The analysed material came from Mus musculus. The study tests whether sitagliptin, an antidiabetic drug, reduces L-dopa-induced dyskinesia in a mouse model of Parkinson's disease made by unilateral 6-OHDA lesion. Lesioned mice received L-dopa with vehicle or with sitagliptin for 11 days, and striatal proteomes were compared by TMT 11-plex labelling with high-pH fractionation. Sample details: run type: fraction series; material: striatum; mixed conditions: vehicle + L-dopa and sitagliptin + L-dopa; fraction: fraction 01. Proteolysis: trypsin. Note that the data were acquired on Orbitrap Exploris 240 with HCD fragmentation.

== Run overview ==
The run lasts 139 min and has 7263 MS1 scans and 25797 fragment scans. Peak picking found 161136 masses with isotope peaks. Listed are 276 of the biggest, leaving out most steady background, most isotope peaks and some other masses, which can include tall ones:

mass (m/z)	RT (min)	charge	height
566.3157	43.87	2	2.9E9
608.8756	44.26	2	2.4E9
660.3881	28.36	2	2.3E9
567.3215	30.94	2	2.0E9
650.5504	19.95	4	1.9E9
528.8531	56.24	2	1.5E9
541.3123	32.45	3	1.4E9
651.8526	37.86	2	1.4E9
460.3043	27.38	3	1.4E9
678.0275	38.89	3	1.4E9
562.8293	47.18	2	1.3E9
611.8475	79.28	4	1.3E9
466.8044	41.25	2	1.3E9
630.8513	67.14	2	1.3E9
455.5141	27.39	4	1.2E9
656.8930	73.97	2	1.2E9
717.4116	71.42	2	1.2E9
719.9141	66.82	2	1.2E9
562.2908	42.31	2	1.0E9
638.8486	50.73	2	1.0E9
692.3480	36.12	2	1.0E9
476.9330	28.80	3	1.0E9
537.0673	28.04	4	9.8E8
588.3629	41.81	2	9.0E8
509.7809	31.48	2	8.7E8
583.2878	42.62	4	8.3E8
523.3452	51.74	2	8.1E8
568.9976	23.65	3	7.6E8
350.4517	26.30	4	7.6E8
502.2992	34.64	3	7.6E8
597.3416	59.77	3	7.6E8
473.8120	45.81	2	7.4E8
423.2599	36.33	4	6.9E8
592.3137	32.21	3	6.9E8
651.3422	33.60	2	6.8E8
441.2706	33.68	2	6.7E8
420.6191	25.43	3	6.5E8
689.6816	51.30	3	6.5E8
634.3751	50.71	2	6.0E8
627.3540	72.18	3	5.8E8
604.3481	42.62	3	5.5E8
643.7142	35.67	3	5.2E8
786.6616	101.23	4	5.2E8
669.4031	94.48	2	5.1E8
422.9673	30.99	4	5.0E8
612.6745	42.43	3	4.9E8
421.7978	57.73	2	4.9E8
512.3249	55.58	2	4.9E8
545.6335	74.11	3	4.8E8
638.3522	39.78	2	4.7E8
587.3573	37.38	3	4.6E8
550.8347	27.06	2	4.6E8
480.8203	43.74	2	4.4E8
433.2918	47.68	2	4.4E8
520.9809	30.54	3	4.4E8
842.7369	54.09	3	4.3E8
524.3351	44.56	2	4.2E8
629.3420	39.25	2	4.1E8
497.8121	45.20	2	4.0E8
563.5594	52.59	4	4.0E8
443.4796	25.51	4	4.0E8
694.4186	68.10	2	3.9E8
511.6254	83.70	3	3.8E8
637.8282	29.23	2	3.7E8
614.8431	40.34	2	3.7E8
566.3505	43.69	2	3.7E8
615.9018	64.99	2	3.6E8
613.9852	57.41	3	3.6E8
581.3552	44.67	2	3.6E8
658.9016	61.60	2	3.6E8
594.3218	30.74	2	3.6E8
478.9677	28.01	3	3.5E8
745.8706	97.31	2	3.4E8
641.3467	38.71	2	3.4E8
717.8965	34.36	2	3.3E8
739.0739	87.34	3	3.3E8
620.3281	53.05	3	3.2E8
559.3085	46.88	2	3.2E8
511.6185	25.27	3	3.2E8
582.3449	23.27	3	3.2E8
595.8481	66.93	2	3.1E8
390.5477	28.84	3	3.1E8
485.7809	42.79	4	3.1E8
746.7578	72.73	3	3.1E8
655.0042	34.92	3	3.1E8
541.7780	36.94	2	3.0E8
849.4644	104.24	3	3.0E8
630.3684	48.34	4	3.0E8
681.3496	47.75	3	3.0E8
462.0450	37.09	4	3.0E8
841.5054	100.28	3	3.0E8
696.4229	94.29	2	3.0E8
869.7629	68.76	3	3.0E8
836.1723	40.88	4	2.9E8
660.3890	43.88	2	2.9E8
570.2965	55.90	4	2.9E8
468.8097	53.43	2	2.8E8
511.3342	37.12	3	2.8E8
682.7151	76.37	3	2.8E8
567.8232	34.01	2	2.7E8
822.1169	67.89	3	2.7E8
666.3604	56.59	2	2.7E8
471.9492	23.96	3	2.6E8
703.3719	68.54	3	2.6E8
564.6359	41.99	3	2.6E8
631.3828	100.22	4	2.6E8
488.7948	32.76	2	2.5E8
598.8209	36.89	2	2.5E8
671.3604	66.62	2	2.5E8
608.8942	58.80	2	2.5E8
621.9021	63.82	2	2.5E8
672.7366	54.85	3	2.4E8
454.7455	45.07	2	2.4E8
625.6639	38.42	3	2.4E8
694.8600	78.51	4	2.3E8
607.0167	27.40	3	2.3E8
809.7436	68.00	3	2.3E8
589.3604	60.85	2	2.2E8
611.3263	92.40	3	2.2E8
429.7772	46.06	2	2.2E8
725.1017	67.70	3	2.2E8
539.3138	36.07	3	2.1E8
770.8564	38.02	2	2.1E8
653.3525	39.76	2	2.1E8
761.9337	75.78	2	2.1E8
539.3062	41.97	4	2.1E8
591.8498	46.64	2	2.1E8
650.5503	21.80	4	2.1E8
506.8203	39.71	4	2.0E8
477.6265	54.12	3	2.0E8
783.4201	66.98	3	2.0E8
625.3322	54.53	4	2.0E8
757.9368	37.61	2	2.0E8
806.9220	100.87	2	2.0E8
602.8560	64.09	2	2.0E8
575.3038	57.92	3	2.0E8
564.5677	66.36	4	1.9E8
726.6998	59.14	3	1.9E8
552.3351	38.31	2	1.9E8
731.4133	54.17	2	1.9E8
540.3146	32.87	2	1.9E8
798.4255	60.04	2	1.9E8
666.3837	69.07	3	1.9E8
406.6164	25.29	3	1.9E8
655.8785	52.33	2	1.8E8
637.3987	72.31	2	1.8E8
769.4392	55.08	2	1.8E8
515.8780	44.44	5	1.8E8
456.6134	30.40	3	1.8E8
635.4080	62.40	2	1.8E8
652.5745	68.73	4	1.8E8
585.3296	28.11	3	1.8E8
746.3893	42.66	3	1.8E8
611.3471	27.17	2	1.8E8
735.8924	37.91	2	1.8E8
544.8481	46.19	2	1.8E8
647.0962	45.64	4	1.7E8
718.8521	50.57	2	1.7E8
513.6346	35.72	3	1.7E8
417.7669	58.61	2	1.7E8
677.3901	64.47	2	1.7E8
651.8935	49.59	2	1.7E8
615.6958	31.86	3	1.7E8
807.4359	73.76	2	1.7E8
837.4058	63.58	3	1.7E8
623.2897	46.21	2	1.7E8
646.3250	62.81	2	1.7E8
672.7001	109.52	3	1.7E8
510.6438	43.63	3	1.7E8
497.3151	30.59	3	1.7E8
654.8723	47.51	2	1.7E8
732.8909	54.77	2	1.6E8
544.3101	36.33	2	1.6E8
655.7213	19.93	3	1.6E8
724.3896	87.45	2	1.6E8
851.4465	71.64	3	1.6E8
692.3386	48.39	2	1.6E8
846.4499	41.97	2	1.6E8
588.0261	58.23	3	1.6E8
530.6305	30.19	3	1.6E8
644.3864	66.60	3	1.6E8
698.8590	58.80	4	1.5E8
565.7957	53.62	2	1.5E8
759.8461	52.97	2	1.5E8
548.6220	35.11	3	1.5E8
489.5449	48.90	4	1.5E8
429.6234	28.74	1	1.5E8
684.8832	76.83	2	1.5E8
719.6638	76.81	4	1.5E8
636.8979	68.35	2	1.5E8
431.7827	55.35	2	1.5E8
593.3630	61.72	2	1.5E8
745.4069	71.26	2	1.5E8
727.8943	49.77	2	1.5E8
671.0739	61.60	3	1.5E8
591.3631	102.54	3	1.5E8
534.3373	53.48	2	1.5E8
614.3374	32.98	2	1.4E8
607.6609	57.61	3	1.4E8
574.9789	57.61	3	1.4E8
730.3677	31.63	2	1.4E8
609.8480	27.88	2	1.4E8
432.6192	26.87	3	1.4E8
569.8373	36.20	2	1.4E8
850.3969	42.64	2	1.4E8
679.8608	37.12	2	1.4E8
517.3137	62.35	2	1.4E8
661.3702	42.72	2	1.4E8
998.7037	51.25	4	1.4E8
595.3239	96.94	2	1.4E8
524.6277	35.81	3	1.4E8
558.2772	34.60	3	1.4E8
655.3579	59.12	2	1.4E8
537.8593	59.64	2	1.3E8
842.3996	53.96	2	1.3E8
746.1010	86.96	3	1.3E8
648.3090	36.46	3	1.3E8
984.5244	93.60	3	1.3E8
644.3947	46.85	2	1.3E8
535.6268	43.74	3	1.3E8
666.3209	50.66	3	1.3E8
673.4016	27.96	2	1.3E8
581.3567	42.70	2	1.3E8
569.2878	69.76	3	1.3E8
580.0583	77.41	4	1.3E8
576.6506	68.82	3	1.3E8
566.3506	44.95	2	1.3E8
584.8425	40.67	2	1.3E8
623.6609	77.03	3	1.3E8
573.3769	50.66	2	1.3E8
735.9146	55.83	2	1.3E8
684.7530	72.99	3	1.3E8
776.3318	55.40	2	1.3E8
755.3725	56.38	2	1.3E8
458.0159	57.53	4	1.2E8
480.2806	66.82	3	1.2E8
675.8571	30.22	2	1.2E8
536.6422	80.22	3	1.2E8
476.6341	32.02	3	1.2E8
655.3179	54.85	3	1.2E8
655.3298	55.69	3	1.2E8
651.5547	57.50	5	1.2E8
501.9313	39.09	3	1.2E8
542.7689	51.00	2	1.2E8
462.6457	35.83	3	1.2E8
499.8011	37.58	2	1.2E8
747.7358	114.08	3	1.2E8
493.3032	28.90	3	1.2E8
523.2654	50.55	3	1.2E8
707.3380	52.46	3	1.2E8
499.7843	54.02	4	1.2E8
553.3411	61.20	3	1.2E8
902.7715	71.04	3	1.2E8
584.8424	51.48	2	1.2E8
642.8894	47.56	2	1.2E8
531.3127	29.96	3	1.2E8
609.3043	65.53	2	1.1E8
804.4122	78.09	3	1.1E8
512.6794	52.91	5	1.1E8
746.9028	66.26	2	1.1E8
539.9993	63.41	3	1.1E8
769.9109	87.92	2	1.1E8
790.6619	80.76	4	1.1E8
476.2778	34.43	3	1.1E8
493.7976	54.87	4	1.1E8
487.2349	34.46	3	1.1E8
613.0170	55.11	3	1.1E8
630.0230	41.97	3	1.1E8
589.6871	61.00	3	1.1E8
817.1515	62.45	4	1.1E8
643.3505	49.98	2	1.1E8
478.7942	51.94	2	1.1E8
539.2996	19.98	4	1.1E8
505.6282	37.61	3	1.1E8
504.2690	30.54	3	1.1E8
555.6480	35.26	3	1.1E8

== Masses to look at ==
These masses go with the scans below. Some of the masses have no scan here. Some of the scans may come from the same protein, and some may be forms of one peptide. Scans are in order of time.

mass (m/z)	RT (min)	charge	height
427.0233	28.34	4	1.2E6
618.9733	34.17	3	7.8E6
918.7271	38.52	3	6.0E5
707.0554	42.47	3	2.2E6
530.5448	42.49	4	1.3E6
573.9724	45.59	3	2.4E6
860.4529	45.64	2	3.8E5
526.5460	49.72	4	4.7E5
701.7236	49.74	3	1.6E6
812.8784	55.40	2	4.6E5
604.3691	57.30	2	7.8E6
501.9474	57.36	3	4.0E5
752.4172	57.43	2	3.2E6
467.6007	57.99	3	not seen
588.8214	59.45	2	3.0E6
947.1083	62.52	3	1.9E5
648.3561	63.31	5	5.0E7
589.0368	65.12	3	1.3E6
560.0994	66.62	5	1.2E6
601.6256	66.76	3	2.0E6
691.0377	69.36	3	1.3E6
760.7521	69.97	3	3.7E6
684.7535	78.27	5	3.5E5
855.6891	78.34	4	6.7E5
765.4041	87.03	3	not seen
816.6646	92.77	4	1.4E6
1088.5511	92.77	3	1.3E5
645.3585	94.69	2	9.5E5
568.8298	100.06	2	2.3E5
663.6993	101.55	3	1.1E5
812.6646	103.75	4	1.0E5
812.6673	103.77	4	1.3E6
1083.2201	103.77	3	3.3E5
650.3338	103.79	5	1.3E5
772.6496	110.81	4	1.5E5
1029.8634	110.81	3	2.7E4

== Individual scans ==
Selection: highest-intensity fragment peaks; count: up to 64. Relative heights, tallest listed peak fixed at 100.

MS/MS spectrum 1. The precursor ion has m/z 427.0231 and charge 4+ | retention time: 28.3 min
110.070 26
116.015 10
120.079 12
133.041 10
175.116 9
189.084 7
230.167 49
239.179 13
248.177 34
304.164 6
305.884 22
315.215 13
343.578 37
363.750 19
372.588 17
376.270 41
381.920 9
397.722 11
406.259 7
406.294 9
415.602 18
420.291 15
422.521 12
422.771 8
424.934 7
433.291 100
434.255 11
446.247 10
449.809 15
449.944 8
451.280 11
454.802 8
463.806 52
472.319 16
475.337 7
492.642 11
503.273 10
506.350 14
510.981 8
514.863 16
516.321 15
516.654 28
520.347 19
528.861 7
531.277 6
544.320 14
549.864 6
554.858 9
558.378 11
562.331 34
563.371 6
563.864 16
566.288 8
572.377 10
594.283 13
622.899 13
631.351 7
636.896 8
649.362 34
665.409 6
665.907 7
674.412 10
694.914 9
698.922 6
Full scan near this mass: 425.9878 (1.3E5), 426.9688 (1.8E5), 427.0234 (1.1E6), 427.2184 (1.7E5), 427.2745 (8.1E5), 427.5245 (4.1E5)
Candidate peptides: {"(tmt)-RK(tmt)LSLSEGK(tmt)": "99%"}
Source protein: Cytokine-like nuclear factor N-PAC (Glyr1, Q922P9)
Fragment ions:
m/z 230.167: whole tag
m/z 315.215: b4^3
m/z 363.750: b2-NH3^2
m/z 376.270: y1
m/z 381.920: b6^3
m/z 420.291: b3-NH3^2
m/z 422.521: precursor-H2O^4
m/z 422.771: precursor-NH3^4
m/z 424.934: b7^3
m/z 433.291: y2
m/z 463.806: b4-NH3^2
m/z 472.319: b4^2
m/z 520.347: b5-NH3^2
m/z 528.861: b5^2
m/z 544.320: y3-H2O
m/z 562.331: y3
m/z 563.371: b6-H2O^2
m/z 563.864: b6-NH3^2
m/z 572.377: b6^2
m/z 631.351: y4-H2O
m/z 636.896: b7^2
m/z 649.362: y4
m/z 665.409: b8^2
m/z 665.907: b8^2 iso1

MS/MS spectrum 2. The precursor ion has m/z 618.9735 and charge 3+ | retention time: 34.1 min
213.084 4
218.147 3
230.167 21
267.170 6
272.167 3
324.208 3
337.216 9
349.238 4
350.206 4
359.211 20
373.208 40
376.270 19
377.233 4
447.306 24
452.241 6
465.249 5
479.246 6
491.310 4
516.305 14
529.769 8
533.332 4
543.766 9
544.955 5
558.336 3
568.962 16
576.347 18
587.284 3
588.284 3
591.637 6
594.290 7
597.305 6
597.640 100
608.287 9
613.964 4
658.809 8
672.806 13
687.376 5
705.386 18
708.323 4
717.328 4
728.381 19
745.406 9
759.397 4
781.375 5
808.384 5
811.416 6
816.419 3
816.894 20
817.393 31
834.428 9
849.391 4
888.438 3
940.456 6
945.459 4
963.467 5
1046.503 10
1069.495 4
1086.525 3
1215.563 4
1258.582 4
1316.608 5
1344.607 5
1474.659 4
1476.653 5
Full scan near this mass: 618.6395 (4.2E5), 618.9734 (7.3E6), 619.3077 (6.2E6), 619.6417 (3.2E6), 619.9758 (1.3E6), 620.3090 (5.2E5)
Candidate peptides: {"(tmt)-FRPDM(ox)EEEEAK(tmt)": "99%"}
Source protein: Proteasome subunit beta type-7 (Psmb7, P70195)
Fragment ions:
m/z 230.167: whole tag
m/z 267.170: b2^2
m/z 349.238: a1
m/z 373.208: b4^2
m/z 376.270: y1
m/z 377.233: b1
m/z 447.306: y2
m/z 516.305: b2-NH3
m/z 533.332: b2
m/z 558.336: y3-H2O
m/z 576.347: y3
m/z 597.640: precursor-CH4SO^3
m/z 687.376: y4-H2O
m/z 705.386: y4
m/z 728.381: b4-NH3
m/z 745.406: b4
m/z 816.419: y5-H2O
m/z 834.428: y5
m/z 945.459: y6-H2O
m/z 963.467: y6
m/z 1046.503: y7-CH4SO
m/z 1086.525: b7-CH4SO
m/z 1215.563: b8-CH4SO
m/z 1258.582: y9-CH4SO
m/z 1344.607: b9-CH4SO

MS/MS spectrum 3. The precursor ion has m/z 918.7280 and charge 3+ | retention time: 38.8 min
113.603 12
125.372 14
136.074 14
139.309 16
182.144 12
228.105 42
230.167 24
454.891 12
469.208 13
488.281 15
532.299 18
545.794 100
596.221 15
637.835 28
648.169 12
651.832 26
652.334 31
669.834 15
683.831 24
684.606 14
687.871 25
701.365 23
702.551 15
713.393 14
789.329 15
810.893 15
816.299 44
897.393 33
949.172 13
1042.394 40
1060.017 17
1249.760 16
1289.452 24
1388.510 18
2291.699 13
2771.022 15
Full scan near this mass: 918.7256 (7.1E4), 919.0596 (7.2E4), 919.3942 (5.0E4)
Candidate peptides: {"(tmt)-EVK(tmt)C(cam)DM(ox)EVSC(cam)PEGYTC(cam)C(cam)R": "90%"}
Source protein: Progranulin (Grn, P28798)
Fragment ions:
m/z 136.074: imm. Y
m/z 230.167: whole tag
m/z 488.281: b4^2
m/z 545.794: b5^2
m/z 596.221: y4
m/z 683.831: b7^2
m/z 816.299: y6
m/z 897.393: precursor-CH4SO^3
m/z 1042.394: y8
m/z 1289.452: y10
m/z 1388.510: y11

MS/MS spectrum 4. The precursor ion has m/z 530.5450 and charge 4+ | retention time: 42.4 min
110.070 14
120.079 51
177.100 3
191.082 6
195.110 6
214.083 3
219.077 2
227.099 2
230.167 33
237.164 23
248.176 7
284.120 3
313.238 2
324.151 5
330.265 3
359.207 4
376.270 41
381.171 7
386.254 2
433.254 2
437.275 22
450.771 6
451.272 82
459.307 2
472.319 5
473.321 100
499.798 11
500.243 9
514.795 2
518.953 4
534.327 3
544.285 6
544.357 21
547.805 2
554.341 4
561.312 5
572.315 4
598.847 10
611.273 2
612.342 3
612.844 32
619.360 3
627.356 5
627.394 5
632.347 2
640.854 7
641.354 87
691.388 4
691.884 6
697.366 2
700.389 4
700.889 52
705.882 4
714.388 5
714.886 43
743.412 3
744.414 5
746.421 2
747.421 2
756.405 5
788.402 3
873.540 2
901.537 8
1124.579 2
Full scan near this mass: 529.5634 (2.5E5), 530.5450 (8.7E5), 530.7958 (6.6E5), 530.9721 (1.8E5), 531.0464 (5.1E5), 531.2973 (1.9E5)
Candidate peptides: {"(tmt)-EGQK(tmt)PPEGFM(ox)APK(tmt)": "99%"}
Source protein: Bifunctional 3'-phosphoadenosine 5'-phosphosulfate synthase 1 (Papss1, Q60967)
Fragment ions:
m/z 120.079: imm. F
m/z 191.082: int(M(ox)A-CO)
m/z 195.110: int(PP)
m/z 219.077: int(M(ox)A)
m/z 227.099: int(PE)
m/z 230.167: whole tag
m/z 237.164: y2^2
m/z 284.120: int(PEG)
m/z 324.151: int(PPE)
m/z 359.207: b1
m/z 376.270: y1
m/z 381.171: int(PPEG)
m/z 451.272: b4^2
m/z 473.321: y2
m/z 499.798: b5^2
m/z 544.285: b3
m/z 544.357: y3
m/z 612.844: b7^2
m/z 627.394: y4-CH4SO
m/z 632.347: b8-H2O^2
m/z 641.354: b8^2
m/z 691.388: y4
m/z 705.882: b9-H2O^2
m/z 714.886: b9^2
m/z 788.402: b10^2
m/z 873.540: a4
m/z 901.537: b4

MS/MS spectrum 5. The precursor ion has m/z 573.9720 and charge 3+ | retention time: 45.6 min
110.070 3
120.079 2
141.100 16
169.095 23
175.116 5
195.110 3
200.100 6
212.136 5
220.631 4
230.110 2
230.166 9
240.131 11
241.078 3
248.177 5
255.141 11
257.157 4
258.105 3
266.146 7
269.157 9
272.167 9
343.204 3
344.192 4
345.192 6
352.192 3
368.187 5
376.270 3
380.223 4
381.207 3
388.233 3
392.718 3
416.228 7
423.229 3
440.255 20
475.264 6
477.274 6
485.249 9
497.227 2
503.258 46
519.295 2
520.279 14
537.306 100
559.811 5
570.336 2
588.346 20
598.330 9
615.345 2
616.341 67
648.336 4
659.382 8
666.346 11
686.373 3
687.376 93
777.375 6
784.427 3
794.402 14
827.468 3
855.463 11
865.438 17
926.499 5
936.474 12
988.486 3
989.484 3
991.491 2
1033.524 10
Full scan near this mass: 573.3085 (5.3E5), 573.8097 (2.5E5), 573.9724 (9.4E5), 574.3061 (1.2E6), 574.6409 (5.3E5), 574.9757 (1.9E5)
Candidate peptides: {"(tmt)-DASLAPAAQEPPAPR": "99%"}
Source protein: Capping protein-inhibiting regulator of actin dynamics (Cracd, Q5PR69)
Fragment ions:
m/z 141.100: int(AP-CO)
m/z 169.095: int(AP)
m/z 175.116: y1
m/z 195.110: int(PP)
m/z 200.100: int(AQ)
m/z 220.631: y4^2
m/z 230.110: int(QE-CO)
m/z 230.166: whole tag
m/z 240.131: int(APA)
m/z 255.141: y2-NH3
m/z 258.105: int(QE)
m/z 266.146: int(PPA)
m/z 269.157: y5^2
m/z 272.167: y2
m/z 343.204: y3
m/z 345.192: b1
m/z 368.187: int(PAAQ)
m/z 388.233: a2
m/z 416.228: b2
m/z 423.229: y4-NH3
m/z 440.255: y4
m/z 475.264: a3
m/z 485.249: b3-H2O
m/z 497.227: int(PAAQE)
m/z 503.258: b3
m/z 520.279: y5-NH3
m/z 537.306: y5
m/z 588.346: a4
m/z 598.330: b4-H2O
m/z 616.341: b4
m/z 648.336: y6-H2O
m/z 659.382: a5
m/z 666.346: y6
m/z 687.376: b5
m/z 777.375: y7-NH3
m/z 784.427: b6
m/z 794.402: y7
m/z 827.468: a7
m/z 855.463: b7
m/z 865.438: y8
m/z 926.499: b8
m/z 936.474: y9
m/z 1033.524: y10

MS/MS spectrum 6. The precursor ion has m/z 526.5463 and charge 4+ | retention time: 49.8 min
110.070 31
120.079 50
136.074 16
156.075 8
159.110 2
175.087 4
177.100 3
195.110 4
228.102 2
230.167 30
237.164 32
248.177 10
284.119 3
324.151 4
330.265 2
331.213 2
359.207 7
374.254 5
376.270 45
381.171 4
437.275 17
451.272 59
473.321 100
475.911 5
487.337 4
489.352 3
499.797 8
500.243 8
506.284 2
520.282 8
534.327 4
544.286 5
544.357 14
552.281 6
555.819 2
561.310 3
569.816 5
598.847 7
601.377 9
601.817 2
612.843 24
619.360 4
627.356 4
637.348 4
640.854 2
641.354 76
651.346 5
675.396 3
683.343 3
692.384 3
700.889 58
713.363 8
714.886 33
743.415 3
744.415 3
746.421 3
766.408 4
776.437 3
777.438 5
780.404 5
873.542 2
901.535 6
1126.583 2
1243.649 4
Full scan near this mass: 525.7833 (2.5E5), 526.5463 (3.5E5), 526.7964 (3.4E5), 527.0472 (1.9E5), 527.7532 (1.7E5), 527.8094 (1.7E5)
Against scan 4, the neutral mass is about 15.99 Da lighter. The peaks in common include scan 4's b5^2, b7^2, b8^2, b9^2, y1, y2, y2^2 and y3. Moved by the same mass, divided by the ion's charge: scan 4's b10^2 to 780.404, y4 to 675.396.
Candidate peptides: {"(tmt)-EGQK(tmt)PPEGFMAPK(tmt)": "99%"}
Source protein: Bifunctional 3'-phosphoadenosine 5'-phosphosulfate synthase 1 (Papss1, Q60967)
Fragment ions:
m/z 120.079: imm. F
m/z 195.110: int(PP)
m/z 230.167: whole tag
m/z 237.164: y2^2
m/z 284.119: int(PEG)
m/z 324.151: int(PPE)
m/z 331.213: a1
m/z 359.207: b1
m/z 376.270: y1
m/z 381.171: int(PPEG)
m/z 451.272: b4^2
m/z 473.321: y2
m/z 499.797: b5^2
m/z 544.286: b3
m/z 544.357: y3
m/z 601.817: y9^2
m/z 612.843: b7^2
m/z 641.354: b8^2
m/z 675.396: y4
m/z 714.886: b9^2
m/z 780.404: b10^2
m/z 873.542: a4
m/z 901.535: b4

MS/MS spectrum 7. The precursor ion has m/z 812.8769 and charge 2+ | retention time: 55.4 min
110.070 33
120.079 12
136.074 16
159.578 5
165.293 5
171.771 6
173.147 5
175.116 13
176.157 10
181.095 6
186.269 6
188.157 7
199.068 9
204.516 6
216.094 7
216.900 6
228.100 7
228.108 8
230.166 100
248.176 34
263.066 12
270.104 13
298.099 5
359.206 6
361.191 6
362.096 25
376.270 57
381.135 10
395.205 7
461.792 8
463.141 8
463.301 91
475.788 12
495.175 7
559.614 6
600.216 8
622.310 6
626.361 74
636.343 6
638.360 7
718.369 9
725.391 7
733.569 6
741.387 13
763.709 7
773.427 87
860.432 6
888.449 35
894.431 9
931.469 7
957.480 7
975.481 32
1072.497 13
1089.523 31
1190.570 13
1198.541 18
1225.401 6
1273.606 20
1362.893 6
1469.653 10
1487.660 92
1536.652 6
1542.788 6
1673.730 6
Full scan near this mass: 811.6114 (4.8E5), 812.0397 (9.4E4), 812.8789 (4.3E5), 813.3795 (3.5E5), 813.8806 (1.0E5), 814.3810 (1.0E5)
Candidate peptides: unknown

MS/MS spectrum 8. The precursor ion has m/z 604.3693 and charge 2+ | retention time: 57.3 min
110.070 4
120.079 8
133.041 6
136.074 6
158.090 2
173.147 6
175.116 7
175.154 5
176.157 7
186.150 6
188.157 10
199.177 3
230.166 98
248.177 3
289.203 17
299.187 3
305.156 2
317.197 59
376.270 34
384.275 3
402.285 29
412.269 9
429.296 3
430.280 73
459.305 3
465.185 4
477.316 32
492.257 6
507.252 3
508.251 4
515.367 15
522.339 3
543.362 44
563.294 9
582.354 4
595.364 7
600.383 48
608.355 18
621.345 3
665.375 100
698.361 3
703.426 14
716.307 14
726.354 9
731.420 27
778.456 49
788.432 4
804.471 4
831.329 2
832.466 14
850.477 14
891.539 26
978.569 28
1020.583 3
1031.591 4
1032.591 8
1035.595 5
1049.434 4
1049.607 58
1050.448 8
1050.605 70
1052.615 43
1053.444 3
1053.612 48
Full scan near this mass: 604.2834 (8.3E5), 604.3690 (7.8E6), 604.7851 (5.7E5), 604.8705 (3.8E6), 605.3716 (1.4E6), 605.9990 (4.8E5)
Candidate peptides: {"(tmt)-SLIGMTK(tmt)": "99%"}
Source protein: Sorting nexin-1 (Snx1, Q9WV80)
Fragment ions:
m/z 230.166: whole tag
m/z 289.203: a1
m/z 317.197: b1
m/z 376.270: y1
m/z 402.285: a2
m/z 412.269: b2-H2O
m/z 430.280: b2
m/z 459.305: y2-H2O
m/z 477.316: y2
m/z 515.367: a3
m/z 543.362: b3
m/z 595.364: precursor-H2O^2
m/z 600.383: b4
m/z 608.355: y3
m/z 665.375: y4
m/z 703.426: a5
m/z 731.420: b5
m/z 778.456: y5
m/z 804.471: a6
m/z 832.466: b6
m/z 891.539: y6

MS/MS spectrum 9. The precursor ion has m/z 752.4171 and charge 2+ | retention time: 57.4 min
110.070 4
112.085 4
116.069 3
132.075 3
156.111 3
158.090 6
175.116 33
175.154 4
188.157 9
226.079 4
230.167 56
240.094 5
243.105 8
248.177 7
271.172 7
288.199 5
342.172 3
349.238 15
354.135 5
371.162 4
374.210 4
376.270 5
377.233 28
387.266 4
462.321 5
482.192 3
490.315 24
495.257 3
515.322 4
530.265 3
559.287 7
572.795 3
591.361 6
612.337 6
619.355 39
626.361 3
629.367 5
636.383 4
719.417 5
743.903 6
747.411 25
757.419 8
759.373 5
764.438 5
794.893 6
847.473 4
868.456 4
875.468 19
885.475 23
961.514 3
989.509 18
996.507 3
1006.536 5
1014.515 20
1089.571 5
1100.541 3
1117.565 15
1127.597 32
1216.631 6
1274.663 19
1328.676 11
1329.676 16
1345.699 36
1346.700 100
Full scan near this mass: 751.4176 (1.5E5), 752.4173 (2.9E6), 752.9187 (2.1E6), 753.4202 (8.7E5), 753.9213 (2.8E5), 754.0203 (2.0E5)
Candidate peptides: {"(tmt)-FLEQQNQVLR": "99%"}
Source protein: Keratin, type II cytoskeletal 2 epidermal (Krt2, Q3TTY5) (or a close relative), a common contaminant
Fragment ions:
m/z 112.085: imm. R-NH3
m/z 158.090: y1-NH3
m/z 175.116: y1
m/z 230.167: whole tag
m/z 243.105: int(QN)
m/z 271.172: y2-NH3
m/z 288.199: y2
m/z 342.172: int(NQV)
m/z 349.238: a1
m/z 371.162: int(QQN)
m/z 377.233: b1
m/z 387.266: y3
m/z 462.321: a2
m/z 490.315: b2
m/z 515.322: y4
m/z 591.361: a3
m/z 612.337: y5-NH3
m/z 619.355: b3
m/z 629.367: y5
m/z 719.417: a4
m/z 743.903: precursor-NH3^2
m/z 747.411: b4
m/z 757.419: y6
m/z 847.473: a5
m/z 868.456: y7-NH3
m/z 875.468: b5
m/z 885.475: y7
m/z 961.514: a6
m/z 989.509: b6
m/z 996.507: y8-H2O
m/z 1014.515: y8
m/z 1089.571: a7
m/z 1100.541: b7-NH3
m/z 1117.565: b7
m/z 1127.597: y9
m/z 1216.631: b8

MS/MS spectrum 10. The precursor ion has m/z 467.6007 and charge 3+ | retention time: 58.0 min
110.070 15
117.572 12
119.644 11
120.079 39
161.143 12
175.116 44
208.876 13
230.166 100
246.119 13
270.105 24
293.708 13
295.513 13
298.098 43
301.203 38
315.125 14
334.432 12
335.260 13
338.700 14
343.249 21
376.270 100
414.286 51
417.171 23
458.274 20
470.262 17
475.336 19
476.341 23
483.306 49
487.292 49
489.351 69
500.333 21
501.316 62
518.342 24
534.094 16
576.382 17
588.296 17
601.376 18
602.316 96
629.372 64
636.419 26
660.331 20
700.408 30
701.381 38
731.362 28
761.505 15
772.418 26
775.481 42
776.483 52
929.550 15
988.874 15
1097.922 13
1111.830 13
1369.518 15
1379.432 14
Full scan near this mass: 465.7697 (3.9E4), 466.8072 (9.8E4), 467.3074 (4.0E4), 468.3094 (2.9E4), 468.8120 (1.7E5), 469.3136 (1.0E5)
Candidate peptides: {"(tmt)-AISQAVDQALR": "99%"}
Source protein: Alsin (Als2, Q920R0)
Fragment ions:
m/z 175.116: y1
m/z 230.166: whole tag
m/z 301.203: b1
m/z 315.125: int(DQA)
m/z 414.286: b2
m/z 470.262: y4-NH3
m/z 483.306: b3-H2O
m/z 487.292: y4
m/z 501.316: b3
m/z 601.376: a4
m/z 602.316: y5
m/z 629.372: b4
m/z 700.408: b5
m/z 701.381: y6
m/z 772.418: y7

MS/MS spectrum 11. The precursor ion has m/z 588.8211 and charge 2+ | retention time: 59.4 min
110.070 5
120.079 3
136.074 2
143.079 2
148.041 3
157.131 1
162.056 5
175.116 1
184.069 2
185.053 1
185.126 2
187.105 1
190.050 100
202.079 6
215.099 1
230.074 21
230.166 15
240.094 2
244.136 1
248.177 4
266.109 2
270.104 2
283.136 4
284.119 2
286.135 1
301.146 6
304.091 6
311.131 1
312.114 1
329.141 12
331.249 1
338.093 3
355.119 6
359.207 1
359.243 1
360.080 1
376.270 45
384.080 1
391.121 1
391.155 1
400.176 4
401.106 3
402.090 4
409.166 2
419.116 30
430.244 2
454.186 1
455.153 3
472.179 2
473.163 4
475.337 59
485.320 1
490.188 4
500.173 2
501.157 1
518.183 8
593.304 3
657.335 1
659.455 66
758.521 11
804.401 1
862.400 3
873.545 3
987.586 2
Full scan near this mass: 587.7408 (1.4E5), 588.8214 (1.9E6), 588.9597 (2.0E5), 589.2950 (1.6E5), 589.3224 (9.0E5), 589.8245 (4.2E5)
Candidate peptides: {"(ac)-M(ox)NDVAIVK(tmt)": "99%"}
Source protein: RAC-alpha serine/threonine-protein kinase (Akt1, P31750)
Fragment ions:
m/z 157.131: int(AI-CO)
m/z 162.056: a1
m/z 185.126: int(AI)
m/z 187.105: int(DV-CO)
m/z 190.050: b1
m/z 202.079: int(ND-CO)
m/z 215.099: int(DV)
m/z 230.074: int(ND)
m/z 230.166: whole tag
m/z 240.094: b2-CH4SO
m/z 286.135: int(DVA)
m/z 304.091: b2
m/z 329.141: int(NDV)
m/z 355.119: b3-CH4SO
m/z 359.243: y1-NH3
m/z 376.270: y1
m/z 391.121: a3
m/z 400.176: int(NDVA)
m/z 401.106: b3-H2O
m/z 402.090: b3-NH3
m/z 419.116: b3
m/z 454.186: b4-CH4SO
m/z 475.337: y2
m/z 490.188: a4
m/z 500.173: b4-H2O
m/z 501.157: b4-NH3
m/z 518.183: b4
m/z 659.455: y4
m/z 758.521: y5
m/z 873.545: y6
m/z 987.586: y7

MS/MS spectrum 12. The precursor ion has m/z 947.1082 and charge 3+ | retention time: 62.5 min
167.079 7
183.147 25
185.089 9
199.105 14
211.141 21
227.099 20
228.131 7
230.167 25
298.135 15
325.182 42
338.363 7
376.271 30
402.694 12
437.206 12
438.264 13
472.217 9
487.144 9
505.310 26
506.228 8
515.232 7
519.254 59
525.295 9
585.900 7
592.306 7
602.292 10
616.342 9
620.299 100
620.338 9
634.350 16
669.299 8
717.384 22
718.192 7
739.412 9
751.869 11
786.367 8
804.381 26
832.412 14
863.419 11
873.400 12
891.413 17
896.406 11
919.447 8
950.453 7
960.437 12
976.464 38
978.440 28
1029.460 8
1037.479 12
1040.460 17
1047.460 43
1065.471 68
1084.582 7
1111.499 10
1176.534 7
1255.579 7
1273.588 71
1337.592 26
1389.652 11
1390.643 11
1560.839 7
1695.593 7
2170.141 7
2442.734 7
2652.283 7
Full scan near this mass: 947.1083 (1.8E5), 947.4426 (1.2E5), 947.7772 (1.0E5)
Candidate peptides: {"(tmt)-SSDTPSSSSPLNLPEAGSDM(ox)EEK(tmt)": "99%"}
Source protein: Capping protein-inhibiting regulator of actin dynamics (Cracd, Q5PR69)
Fragment ions:
m/z 167.079: int(PS-H2O)
m/z 183.147: int(PL-CO)
m/z 185.089: int(PS)
m/z 199.105: int(TP)
m/z 211.141: int(PL)
m/z 227.099: int(PE)
m/z 228.131: int(LN)
m/z 230.167: whole tag
m/z 298.135: int(PEA)
m/z 325.182: int(PLN)
m/z 376.271: y1
m/z 438.264: int(PLNL)
m/z 505.310: y2
m/z 519.254: b3
m/z 592.306: a4
m/z 602.292: b4-H2O
m/z 616.342: y3-H2O
m/z 620.299: b4
m/z 634.350: y3
m/z 669.299: y10^2
m/z 717.384: y4-CH4SO
m/z 786.367: b6-H2O
m/z 804.381: b6
m/z 832.412: y5-CH4SO
m/z 863.419: a7
m/z 873.400: b7-H2O
m/z 891.413: b7
m/z 896.406: y5
m/z 919.447: y6-CH4SO
m/z 950.453: a8
m/z 960.437: b8-H2O
m/z 976.464: y7-CH4SO
m/z 978.440: b8
m/z 1037.479: a9
m/z 1040.460: y7
m/z 1047.460: b9-H2O
m/z 1065.471: b9
m/z 1111.499: y8
m/z 1176.534: y9-CH4SO
m/z 1273.588: y10-CH4SO
m/z 1337.592: y10
m/z 1389.652: b12

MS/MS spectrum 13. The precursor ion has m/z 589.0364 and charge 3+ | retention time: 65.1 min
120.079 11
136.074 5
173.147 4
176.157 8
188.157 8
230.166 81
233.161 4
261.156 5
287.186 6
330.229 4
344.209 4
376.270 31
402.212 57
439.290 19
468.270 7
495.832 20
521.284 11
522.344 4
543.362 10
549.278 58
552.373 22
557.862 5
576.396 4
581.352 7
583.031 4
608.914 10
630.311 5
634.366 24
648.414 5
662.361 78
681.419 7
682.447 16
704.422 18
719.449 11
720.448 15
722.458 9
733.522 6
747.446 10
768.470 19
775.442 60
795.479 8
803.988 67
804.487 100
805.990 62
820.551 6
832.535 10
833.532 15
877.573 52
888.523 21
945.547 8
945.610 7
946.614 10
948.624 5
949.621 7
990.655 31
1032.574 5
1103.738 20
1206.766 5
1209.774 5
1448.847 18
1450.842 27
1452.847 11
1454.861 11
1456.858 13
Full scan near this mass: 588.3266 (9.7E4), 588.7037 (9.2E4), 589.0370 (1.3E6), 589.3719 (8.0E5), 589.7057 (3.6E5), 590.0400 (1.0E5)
Candidate peptides: {"(tmt)-GDFIIIGSK(tmt)K(tmt)": "99%"}
Source protein: Acylglycerol kinase, mitochondrial (Agk, Q9ESW4)
Fragment ions:
m/z 120.079: imm. F
m/z 230.166: whole tag
m/z 233.161: int(FI-CO)
m/z 261.156: int(FI)
m/z 287.186: b1
m/z 376.270: y1
m/z 402.212: b2
m/z 439.290: y4^2
m/z 495.832: y5^2
m/z 521.284: a3
m/z 543.362: y6-H2O^2
m/z 549.278: b3
m/z 552.373: y6^2
m/z 583.031: precursor-H2O^3
m/z 608.914: y7^2
m/z 634.366: a4
m/z 662.361: b4
m/z 682.447: y8^2
m/z 733.522: y2
m/z 747.446: a5
m/z 775.442: b5
m/z 820.551: y3
m/z 877.573: y4
m/z 888.523: b6
m/z 945.547: b7
m/z 990.655: y5
m/z 1032.574: b8
m/z 1103.738: y6

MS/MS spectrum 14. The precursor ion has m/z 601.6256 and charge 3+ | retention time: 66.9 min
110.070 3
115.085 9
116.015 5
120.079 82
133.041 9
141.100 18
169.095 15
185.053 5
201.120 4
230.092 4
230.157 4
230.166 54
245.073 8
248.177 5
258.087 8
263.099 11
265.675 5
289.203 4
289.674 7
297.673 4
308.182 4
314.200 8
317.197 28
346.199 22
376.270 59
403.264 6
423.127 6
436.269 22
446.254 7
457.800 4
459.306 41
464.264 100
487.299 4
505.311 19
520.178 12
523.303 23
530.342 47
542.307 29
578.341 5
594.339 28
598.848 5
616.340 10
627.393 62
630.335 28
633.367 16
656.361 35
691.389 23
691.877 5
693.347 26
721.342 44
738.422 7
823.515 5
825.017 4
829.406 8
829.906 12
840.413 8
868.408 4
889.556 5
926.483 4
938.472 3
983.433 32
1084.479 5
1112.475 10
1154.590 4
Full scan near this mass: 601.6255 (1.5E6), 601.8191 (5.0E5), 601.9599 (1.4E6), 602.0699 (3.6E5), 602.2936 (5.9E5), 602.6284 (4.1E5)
Candidate peptides: {"(tmt)-SFPC(cam)FDEPAM(ox)K(tmt)": "99%"}
Source protein: Aminopeptidase N (Anpep, P97449)
Fragment ions:
m/z 120.079: imm. F
m/z 133.041: imm. C(cam)
m/z 141.100: int(PA-CO)
m/z 169.095: int(PA)
m/z 230.092: int(PC(cam)-CO)
m/z 230.166: whole tag
m/z 245.073: int(DE)
m/z 258.087: int(PC(cam))
m/z 263.099: int(FD)
m/z 265.675: y3-CH4SO^2
m/z 289.203: a1
m/z 297.673: y3^2
m/z 314.200: y4-CH4SO^2
m/z 317.197: b1
m/z 346.199: y4^2
m/z 376.270: y1
m/z 423.127: int(C(cam)FD)
m/z 436.269: a2
m/z 446.254: b2-H2O
m/z 459.306: y2-CH4SO
m/z 464.264: b2
m/z 520.178: int(PC(cam)FD)
m/z 523.303: y2
m/z 530.342: y3-CH4SO
m/z 594.339: y3
m/z 627.393: y4-CH4SO
m/z 691.389: y4
m/z 693.347: a4
m/z 721.342: b4
m/z 840.413: a5
m/z 868.408: b5
m/z 983.433: b6
m/z 1084.479: a7
m/z 1112.475: b7

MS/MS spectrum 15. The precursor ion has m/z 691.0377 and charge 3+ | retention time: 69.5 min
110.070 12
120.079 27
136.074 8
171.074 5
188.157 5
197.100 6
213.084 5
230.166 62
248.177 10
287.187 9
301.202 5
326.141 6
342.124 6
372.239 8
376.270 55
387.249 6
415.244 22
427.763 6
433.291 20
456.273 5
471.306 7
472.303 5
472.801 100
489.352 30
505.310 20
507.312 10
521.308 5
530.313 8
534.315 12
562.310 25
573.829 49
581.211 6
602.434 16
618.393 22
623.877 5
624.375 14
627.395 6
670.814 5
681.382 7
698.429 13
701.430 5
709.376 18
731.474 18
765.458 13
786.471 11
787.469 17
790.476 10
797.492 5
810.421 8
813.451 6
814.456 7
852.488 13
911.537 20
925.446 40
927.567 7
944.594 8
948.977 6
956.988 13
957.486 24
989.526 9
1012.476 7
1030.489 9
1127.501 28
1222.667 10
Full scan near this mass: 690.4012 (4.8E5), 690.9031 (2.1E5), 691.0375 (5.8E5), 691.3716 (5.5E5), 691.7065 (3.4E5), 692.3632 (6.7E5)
Candidate peptides: {"(tmt)-GQFFTDSN(deam)GREILK(tmt)": "99%"}
Source protein: Lysosomal alpha-mannosidase (Man2b1, O09159)
Fragment ions:
m/z 120.079: imm. F
m/z 230.166: whole tag
m/z 287.187: b1
m/z 376.270: y1
m/z 387.249: a2
m/z 415.244: b2
m/z 472.801: y6^2
m/z 489.352: y2
m/z 521.308: y7-H2O^2
m/z 530.313: y7^2
m/z 534.315: a3
m/z 562.310: b3
m/z 573.829: y8^2
m/z 602.434: y3
m/z 670.814: b10^2
m/z 681.382: a4
m/z 709.376: b4
m/z 731.474: y4
m/z 810.421: b5
m/z 925.446: b6
m/z 927.567: y6-NH3
m/z 944.594: y6
m/z 1012.476: b7
m/z 1127.501: b8

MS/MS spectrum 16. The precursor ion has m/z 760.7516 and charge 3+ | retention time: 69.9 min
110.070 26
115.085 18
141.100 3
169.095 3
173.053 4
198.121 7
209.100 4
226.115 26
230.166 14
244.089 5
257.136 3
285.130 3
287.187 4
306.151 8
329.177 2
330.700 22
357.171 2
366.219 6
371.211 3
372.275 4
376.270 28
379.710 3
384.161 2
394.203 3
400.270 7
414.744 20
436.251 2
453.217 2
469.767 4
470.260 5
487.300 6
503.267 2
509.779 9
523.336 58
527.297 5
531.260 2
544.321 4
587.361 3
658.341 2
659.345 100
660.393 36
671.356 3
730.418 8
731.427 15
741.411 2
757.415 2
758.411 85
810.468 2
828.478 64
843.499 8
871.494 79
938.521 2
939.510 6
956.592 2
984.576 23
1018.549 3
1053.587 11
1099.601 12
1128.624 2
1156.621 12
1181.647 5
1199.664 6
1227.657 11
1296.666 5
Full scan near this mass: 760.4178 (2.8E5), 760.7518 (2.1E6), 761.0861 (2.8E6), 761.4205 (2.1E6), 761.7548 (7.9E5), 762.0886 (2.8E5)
Candidate peptides: {"(tmt)-GLSGDVLIN(deam)GAPQPAHFK(tmt)": "99%"}
Source protein: Broad substrate specificity ATP-binding cassette transporter ABCG2 (Abcg2, Q7TMS5)
Fragment ions:
m/z 110.070: imm. H
m/z 141.100: int(AP-CO)
m/z 169.095: int(AP)
m/z 173.053: int(GD)
m/z 198.121: int(PQ-CO)
m/z 209.100: int(AH)
m/z 226.115: int(PQ)
m/z 230.166: whole tag
m/z 244.089: int(N(deam)GA)
m/z 257.136: int(HF-CO)
m/z 285.130: int(HF)
m/z 287.187: b1
m/z 306.151: int(PAH)
m/z 330.700: y3^2
m/z 357.171: int(IN(deam)GA)
m/z 366.219: y4^2
m/z 372.275: a2
m/z 376.270: y1
m/z 394.203: int(APQP)
m/z 400.270: b2
m/z 414.744: y5^2
m/z 453.217: int(PAHF)
m/z 470.260: y6-NH3^2
m/z 487.300: b3
m/z 523.336: y2
m/z 527.297: y7^2
m/z 531.260: int(PQPAH)
m/z 544.321: b4
m/z 659.345: b5
m/z 660.393: y3
m/z 730.418: a6
m/z 731.427: y4
m/z 758.411: b6
m/z 828.478: y5
m/z 843.499: a7
m/z 871.494: b7
m/z 939.510: y6-NH3
m/z 984.576: b8
m/z 1053.587: y7
m/z 1099.601: b9
m/z 1128.624: a10
m/z 1156.621: b10
m/z 1181.647: y9
m/z 1199.664: a11
m/z 1227.657: b11
m/z 1296.666: y10

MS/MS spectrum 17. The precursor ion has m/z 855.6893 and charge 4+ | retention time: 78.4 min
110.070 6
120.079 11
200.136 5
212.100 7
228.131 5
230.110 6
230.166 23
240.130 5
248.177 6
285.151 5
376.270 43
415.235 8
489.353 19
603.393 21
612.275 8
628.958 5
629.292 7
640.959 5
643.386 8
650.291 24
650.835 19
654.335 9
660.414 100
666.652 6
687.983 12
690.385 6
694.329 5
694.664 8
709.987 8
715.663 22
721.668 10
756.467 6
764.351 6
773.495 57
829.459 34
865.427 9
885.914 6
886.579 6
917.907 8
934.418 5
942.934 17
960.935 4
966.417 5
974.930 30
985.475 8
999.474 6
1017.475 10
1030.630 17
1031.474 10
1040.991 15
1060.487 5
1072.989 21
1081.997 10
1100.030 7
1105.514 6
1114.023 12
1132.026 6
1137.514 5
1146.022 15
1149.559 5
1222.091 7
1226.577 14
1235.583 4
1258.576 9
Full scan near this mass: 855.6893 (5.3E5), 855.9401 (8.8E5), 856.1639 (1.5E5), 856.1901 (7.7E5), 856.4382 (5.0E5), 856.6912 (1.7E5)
Candidate peptides: {"(tmt)-RITNDAREDEM(ox)EENLTQVGSILGNLK(tmt)": "99%"}
Source protein: Synaptosomal-associated protein 23 (Snap23, O09044)
Fragment ions:
m/z 200.136: int(NL-CO)
m/z 212.100: int(TQ-H2O)
m/z 228.131: int(NL)
m/z 230.110: int(TQ)
m/z 230.166: whole tag
m/z 285.151: int(QVG)
m/z 376.270: y1
m/z 415.235: b5^2
m/z 489.353: y2
m/z 603.393: y3
m/z 612.275: b13^3
m/z 643.386: y4-NH3
m/z 650.291: b14^3
m/z 650.835: b9^2
m/z 660.414: y4
m/z 687.983: b15^3
m/z 721.668: b16^3
m/z 756.467: y5-NH3
m/z 764.351: b17^3
m/z 773.495: y5
m/z 829.459: b5
m/z 886.579: y6
m/z 917.907: b13^2
m/z 966.417: b14-NH3^2
m/z 974.930: b14^2
m/z 1030.630: y8
m/z 1031.474: b15^2
m/z 1072.989: b16-H2O^2
m/z 1081.997: b16^2
m/z 1137.514: b17-NH3^2
m/z 1146.022: b17^2
m/z 1258.576: b20-H2O^2

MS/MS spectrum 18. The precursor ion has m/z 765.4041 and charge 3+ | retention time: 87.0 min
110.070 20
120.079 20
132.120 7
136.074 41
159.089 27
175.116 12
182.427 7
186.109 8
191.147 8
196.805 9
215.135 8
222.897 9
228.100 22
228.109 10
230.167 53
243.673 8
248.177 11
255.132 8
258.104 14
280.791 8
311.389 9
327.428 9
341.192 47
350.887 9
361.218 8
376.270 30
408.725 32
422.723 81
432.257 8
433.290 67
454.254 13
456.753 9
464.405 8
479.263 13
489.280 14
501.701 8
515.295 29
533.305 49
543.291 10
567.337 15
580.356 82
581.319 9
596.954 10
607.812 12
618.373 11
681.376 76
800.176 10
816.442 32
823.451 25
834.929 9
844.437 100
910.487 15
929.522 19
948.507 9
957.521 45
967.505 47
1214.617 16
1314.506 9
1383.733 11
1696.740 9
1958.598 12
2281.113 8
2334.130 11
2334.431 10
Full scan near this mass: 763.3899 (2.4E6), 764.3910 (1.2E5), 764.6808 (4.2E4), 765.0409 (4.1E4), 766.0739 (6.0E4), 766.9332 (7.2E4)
Candidate peptides: {"(tmt)-HSLNYIQEIGSGWFGK(tmt)": "99%"}
Source protein: Serine/threonine-protein kinase LMTK2 (Lmtk2, Q3TYD6)
Fragment ions:
m/z 110.070: imm. H
m/z 120.079: imm. F
m/z 136.074: imm. Y
m/z 159.089: imm. W
m/z 230.167: whole tag
m/z 258.104: int(QE)
m/z 341.192: b4^2
m/z 376.270: y1
m/z 422.723: b5^2
m/z 433.290: y2
m/z 454.254: b2
m/z 479.263: b6^2
m/z 543.291: b7^2
m/z 567.337: b3
m/z 580.356: y3
m/z 607.812: b8^2
m/z 681.376: b4
m/z 816.442: a5
m/z 823.451: y5
m/z 844.437: b5
m/z 910.487: y6
m/z 929.522: a6
m/z 957.521: b6
m/z 967.505: y7
m/z 1214.617: b8

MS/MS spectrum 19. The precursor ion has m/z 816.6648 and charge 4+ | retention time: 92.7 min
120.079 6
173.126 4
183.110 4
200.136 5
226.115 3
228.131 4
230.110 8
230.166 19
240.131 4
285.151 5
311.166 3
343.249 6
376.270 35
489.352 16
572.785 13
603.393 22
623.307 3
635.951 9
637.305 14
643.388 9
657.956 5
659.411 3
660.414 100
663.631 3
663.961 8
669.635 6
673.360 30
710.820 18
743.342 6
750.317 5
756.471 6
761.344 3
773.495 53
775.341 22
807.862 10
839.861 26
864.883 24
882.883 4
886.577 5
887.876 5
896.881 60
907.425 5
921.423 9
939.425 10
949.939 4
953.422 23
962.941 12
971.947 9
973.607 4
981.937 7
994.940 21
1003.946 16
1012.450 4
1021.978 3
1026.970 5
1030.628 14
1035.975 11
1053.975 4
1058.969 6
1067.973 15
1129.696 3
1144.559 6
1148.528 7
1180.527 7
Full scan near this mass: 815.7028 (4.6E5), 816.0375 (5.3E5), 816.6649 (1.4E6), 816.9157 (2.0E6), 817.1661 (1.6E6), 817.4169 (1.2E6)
Compared with scan 17, the neutral mass is about 156.10 Da lighter. Recurring here: that scan's y1, y2, y3, y4, y5, y6 and y8. Shifted by that mass, divided by the ion's charge: scan 17's b5 to 673.360 (b4 here), b9^2 to 572.785 (b8^2 here), b13^2 to 839.861 (b12^2 here), b14^2 to 896.881 (b13^2 here), b15^2 to 953.422 (b14^2 here).
Candidate peptides: {"(tmt)-ITNDAREDEM(ox)EENLTQVGSILGNLK(tmt)": "99%"}
Source protein: Synaptosomal-associated protein 23 (Snap23, O09044)
Fragment ions:
m/z 200.136: int(NL-CO)
m/z 228.131: int(NL)
m/z 230.110: int(TQ)
m/z 230.166: whole tag
m/z 285.151: int(QVG)
m/z 343.249: b1
m/z 376.270: y1
m/z 489.352: y2
m/z 572.785: b8^2
m/z 603.393: y3
m/z 637.305: b9^2
m/z 643.388: y4-NH3
m/z 660.414: y4
m/z 673.360: b4
m/z 710.820: b10^2
m/z 756.471: y5-NH3
m/z 773.495: y5
m/z 775.341: b11^2
m/z 839.861: b12^2
m/z 886.577: y6
m/z 887.876: b13-H2O^2
m/z 896.881: b13^2
m/z 953.422: b14^2
m/z 973.607: y7
m/z 994.940: b15-H2O^2
m/z 1003.946: b15^2
m/z 1030.628: y8
m/z 1058.969: b16-H2O^2
m/z 1067.973: b16^2
m/z 1129.696: y9
m/z 1144.559: b8
m/z 1180.527: b19-H2O^2

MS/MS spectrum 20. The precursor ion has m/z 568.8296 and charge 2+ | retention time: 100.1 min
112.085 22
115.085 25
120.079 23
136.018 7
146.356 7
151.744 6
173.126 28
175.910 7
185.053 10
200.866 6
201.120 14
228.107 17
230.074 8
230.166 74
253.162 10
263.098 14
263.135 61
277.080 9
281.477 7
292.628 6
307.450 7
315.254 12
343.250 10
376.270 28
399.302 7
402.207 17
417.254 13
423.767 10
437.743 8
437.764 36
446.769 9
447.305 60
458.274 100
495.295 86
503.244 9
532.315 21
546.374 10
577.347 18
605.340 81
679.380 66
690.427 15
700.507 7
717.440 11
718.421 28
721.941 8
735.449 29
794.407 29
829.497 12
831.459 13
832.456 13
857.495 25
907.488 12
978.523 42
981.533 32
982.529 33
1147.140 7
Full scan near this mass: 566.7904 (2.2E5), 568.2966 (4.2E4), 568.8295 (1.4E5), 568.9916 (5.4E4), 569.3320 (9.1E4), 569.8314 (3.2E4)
Candidate peptides: {"(tmt)-LDFLRPF": "95%"}
Source protein: Proteasome subunit beta type-7 (Psmb7, P70195)
Fragment ions:
m/z 112.085: imm. R-NH3
m/z 120.079: imm. F
m/z 230.166: whole tag
m/z 263.098: int(DF)
m/z 263.135: y2
m/z 315.254: a1
m/z 343.250: b1
m/z 402.207: y3-NH3
m/z 417.254: int(FLR)
m/z 437.764: b5^2
m/z 458.274: b2
m/z 532.315: y4
m/z 577.347: a3
m/z 605.340: b3
m/z 679.380: y5
m/z 690.427: a4
m/z 718.421: b4
m/z 794.407: y6
m/z 857.495: b5-NH3

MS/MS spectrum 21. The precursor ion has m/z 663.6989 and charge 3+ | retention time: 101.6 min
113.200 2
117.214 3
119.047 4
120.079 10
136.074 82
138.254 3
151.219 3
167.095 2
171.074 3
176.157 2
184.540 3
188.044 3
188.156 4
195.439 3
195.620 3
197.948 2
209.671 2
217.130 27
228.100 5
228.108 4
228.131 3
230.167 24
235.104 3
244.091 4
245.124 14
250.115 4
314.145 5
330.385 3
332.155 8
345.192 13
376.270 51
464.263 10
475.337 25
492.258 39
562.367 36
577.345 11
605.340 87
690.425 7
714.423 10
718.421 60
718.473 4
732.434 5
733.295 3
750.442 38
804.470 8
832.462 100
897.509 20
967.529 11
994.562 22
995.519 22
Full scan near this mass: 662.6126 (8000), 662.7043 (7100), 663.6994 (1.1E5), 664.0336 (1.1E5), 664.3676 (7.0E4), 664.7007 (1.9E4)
Candidate peptides: {"(tmt)-DFLLNYPFSTSVK(tmt)": "99%"}
Source protein: Serine protease 23 (Prss23, Q9D6X6)
Fragment ions:
m/z 120.079: imm. F
m/z 136.074: imm. Y
m/z 217.130: int(PF-CO)
m/z 228.131: int(LN)
m/z 230.167: whole tag
m/z 235.104: int(FS)
m/z 245.124: int(PF)
m/z 314.145: int(PFS-H2O)
m/z 332.155: int(PFS)
m/z 345.192: b1
m/z 376.270: y1
m/z 464.263: a2
m/z 475.337: y2
m/z 492.258: b2
m/z 562.367: y3
m/z 577.345: a3
m/z 605.340: b3
m/z 690.425: a4
m/z 718.421: b4
m/z 732.434: y5-H2O
m/z 750.442: y5
m/z 804.470: a5
m/z 832.462: b5
m/z 897.509: y6
m/z 967.529: a6
m/z 994.562: y7
m/z 995.519: b6

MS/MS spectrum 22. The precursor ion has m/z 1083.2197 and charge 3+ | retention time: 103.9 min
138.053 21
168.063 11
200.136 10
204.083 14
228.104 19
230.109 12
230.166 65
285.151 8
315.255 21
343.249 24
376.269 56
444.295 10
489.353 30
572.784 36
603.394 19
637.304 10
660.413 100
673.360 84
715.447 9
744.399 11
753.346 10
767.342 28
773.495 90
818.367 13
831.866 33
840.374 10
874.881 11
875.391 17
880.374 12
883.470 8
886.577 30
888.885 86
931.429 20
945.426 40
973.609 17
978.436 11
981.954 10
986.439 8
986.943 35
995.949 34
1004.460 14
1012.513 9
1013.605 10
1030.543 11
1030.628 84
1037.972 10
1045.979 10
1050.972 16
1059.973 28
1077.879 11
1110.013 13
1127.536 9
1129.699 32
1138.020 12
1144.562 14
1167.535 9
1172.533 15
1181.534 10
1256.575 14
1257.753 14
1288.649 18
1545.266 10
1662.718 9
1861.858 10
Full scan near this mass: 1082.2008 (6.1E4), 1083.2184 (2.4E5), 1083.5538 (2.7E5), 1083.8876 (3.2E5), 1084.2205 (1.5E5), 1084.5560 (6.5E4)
Compared with scan 19, the neutral mass is about 15.99 Da lighter. Shared peaks include that scan's y2, y3, y4, y5, y6, y7, y8 and y9. Moved by the same mass, divided by the ion's charge: that scan's b11^2 to 767.342, b12^2 to 831.866, b13^2 to 888.885, b14^2 to 945.426, b15^2 to 995.949.
Candidate peptides: {"(tmt)-ITNDAREDEMEENLTQVGSILGNLK(tmt)": "99%"}
Source protein: Synaptosomal-associated protein 23 (Snap23, O09044)
Fragment ions:
m/z 230.109: int(TQ)
m/z 230.166: whole tag
m/z 285.151: int(QVG)
m/z 315.255: a1
m/z 343.249: b1
m/z 376.269: y1
m/z 444.295: b2
m/z 489.353: y2
m/z 572.784: b8^2
m/z 603.394: y3
m/z 637.304: b9^2
m/z 660.413: y4
m/z 673.360: b4
m/z 744.399: b5
m/z 767.342: b11^2
m/z 773.495: y5
m/z 831.866: b12^2
m/z 880.374: b13-NH3^2
m/z 883.470: b6-NH3
m/z 886.577: y6
m/z 888.885: b13^2
m/z 945.426: b14^2
m/z 973.609: y7
m/z 986.943: b15-H2O^2
m/z 995.949: b15^2
m/z 1012.513: b7-NH3
m/z 1013.605: y8-NH3
m/z 1030.628: y8
m/z 1050.972: b16-H2O^2
m/z 1059.973: b16^2
m/z 1127.536: b8-NH3
m/z 1129.699: y9
m/z 1138.020: b18^2
m/z 1144.562: b8
m/z 1172.533: b19-H2O^2
m/z 1181.534: b19^2
m/z 1256.575: b9-NH3
m/z 1257.753: y10
m/z 1662.718: b12

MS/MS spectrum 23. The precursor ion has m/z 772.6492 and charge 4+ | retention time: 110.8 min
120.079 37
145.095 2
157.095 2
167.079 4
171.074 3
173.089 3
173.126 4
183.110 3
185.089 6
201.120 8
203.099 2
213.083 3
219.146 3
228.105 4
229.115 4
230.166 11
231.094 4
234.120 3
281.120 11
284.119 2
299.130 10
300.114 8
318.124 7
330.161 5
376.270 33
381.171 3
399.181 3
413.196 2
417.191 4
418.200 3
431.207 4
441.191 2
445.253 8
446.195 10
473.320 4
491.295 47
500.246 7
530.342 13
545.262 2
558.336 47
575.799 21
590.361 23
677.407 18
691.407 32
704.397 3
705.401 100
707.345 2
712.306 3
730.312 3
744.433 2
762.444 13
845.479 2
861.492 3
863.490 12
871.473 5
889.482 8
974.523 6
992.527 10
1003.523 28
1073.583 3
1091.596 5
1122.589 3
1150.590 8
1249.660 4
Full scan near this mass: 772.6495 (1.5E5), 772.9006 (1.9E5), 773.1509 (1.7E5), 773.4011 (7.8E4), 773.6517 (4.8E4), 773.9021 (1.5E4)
Candidate peptides: {"(tmt)-GTGLFPSNFVTTDLSTEVETATVDK(tmt)": "99%"}
Source protein: Signal transducing adapter molecule 2 (Stam2, O88811)
Fragment ions:
m/z 120.079: imm. F
m/z 145.095: int(TA-CO)
m/z 157.095: int(PS-CO)
m/z 167.079: int(PS-H2O)
m/z 173.089: int(TA)
m/z 173.126: int(VT-CO)
m/z 183.110: int(VT-H2O)
m/z 185.089: int(PS)
m/z 201.120: int(VT)
m/z 203.099: int(TT)
m/z 213.083: int(TE-H2O)
m/z 229.115: int(DL)
m/z 230.166: whole tag
m/z 231.094: int(TE)
m/z 281.120: int(PSN-H2O)
m/z 299.130: int(PSN)
m/z 300.114: int(TTD-H2O)
m/z 318.124: int(TTD)
m/z 330.161: int(TDL)
m/z 376.270: y1
m/z 417.191: int(VTTD)
m/z 431.207: int(TTDL)
m/z 445.253: b3
m/z 446.195: int(FPSN)
m/z 491.295: y2
m/z 530.342: a4
m/z 545.262: int(PSNFV)
m/z 558.336: b4
m/z 590.361: y3
m/z 677.407: a5
m/z 691.407: y4
m/z 705.401: b5
m/z 744.433: y5-H2O
m/z 762.444: y5
m/z 845.479: y6-H2O
m/z 861.492: a7
m/z 863.490: y6
m/z 871.473: b7-H2O
m/z 889.482: b7
m/z 974.523: y7-H2O
m/z 992.527: y7
m/z 1003.523: b8
m/z 1073.583: y8-H2O
m/z 1091.596: y8
m/z 1122.589: a9
m/z 1150.590: b9
m/z 1249.660: b10

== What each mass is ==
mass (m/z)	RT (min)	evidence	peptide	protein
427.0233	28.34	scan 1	(tmt)-RK(tmt)LSLSEGK(tmt)	Glyr1
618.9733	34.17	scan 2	(tmt)-FRPDM(ox)EEEEAK(tmt)	Psmb7
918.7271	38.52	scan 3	(tmt)-EVK(tmt)C(cam)DM(ox)EVSC(cam)PEGYTC(cam)C(cam)R	Grn
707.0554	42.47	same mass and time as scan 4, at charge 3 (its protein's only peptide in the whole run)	(tmt)-EGQK(tmt)PPEGFM(ox)APK(tmt)	Papss1 (rests on one peptide)
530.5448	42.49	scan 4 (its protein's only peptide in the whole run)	(tmt)-EGQK(tmt)PPEGFM(ox)APK(tmt)	Papss1 (rests on one peptide)
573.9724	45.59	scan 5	(tmt)-DASLAPAAQEPPAPR	Cracd
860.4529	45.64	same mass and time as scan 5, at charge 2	(tmt)-DASLAPAAQEPPAPR	Cracd
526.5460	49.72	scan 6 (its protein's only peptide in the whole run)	(tmt)-EGQK(tmt)PPEGFMAPK(tmt)	Papss1 (rests on one peptide)
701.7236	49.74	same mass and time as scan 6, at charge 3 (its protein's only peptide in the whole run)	(tmt)-EGQK(tmt)PPEGFMAPK(tmt)	Papss1 (rests on one peptide)
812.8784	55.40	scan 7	not assigned	-
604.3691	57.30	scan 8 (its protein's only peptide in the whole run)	(tmt)-SLIGMTK(tmt)	Snx1 (rests on one peptide)
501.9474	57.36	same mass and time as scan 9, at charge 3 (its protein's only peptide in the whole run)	(tmt)-FLEQQNQVLR	Krt2 (or a close relative), a contaminant (rests on one peptide)
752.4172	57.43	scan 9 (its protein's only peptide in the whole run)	(tmt)-FLEQQNQVLR	Krt2 (or a close relative), a contaminant (rests on one peptide)
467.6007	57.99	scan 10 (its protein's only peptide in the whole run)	(tmt)-AISQAVDQALR	Als2 (rests on one peptide)
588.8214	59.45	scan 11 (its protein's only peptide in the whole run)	(ac)-M(ox)NDVAIVK(tmt)	Akt1 (rests on one peptide)
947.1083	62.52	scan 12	(tmt)-SSDTPSSSSPLNLPEAGSDM(ox)EEK(tmt)	Cracd
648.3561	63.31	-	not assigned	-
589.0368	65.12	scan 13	(tmt)-GDFIIIGSK(tmt)K(tmt)	Agk
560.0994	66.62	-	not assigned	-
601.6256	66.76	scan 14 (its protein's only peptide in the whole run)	(tmt)-SFPC(cam)FDEPAM(ox)K(tmt)	Anpep (rests on one peptide)
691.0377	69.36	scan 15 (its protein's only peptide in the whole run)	(tmt)-GQFFTDSN(deam)GREILK(tmt)	Man2b1 (rests on one peptide)
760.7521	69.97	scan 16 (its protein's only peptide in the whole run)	(tmt)-GLSGDVLIN(deam)GAPQPAHFK(tmt)	Abcg2 (rests on one peptide)
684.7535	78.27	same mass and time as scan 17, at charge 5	(tmt)-RITNDAREDEM(ox)EENLTQVGSILGNLK(tmt)	Snap23
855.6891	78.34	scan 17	(tmt)-RITNDAREDEM(ox)EENLTQVGSILGNLK(tmt)	Snap23
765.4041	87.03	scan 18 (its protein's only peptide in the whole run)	(tmt)-HSLNYIQEIGSGWFGK(tmt)	Lmtk2 (rests on one peptide)
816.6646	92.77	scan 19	(tmt)-ITNDAREDEM(ox)EENLTQVGSILGNLK(tmt)	Snap23
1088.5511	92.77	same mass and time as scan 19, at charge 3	(tmt)-ITNDAREDEM(ox)EENLTQVGSILGNLK(tmt)	Snap23
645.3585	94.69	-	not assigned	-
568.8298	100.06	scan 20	(tmt)-LDFLRPF	Psmb7
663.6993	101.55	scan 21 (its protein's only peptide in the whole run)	(tmt)-DFLLNYPFSTSVK(tmt)	Prss23 (rests on one peptide)
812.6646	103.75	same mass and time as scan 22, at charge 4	(tmt)-ITNDAREDEMEENLTQVGSILGNLK(tmt)	Snap23
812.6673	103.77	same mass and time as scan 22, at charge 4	(tmt)-ITNDAREDEMEENLTQVGSILGNLK(tmt)	Snap23
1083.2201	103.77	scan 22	(tmt)-ITNDAREDEMEENLTQVGSILGNLK(tmt)	Snap23
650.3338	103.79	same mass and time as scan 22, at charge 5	(tmt)-ITNDAREDEMEENLTQVGSILGNLK(tmt)	Snap23
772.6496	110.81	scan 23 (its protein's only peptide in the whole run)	(tmt)-GTGLFPSNFVTTDLSTEVETATVDK(tmt)	Stam2 (rests on one peptide)
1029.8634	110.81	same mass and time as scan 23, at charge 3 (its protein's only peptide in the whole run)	(tmt)-GTGLFPSNFVTTDLSTEVETATVDK(tmt)	Stam2 (rests on one peptide)

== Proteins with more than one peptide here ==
- Scans 2 and 20: 2 peptides of Proteasome subunit beta type-7 (Psmb7, P70195). These scans cover residues 185-195 and 226-232 of its 277 residues.
- Scans 5 and 12: 2 peptides of Capping protein-inhibiting regulator of actin dynamics (Cracd, Q5PR69). These scans cover residues 96-118 and 643-657 of its 1291 residues.
- Scans 17, 19 and 22: 2 peptides of Synaptosomal-associated protein 23 (Snap23, O09044). These scans cover residues 141-166 of its 210 residues.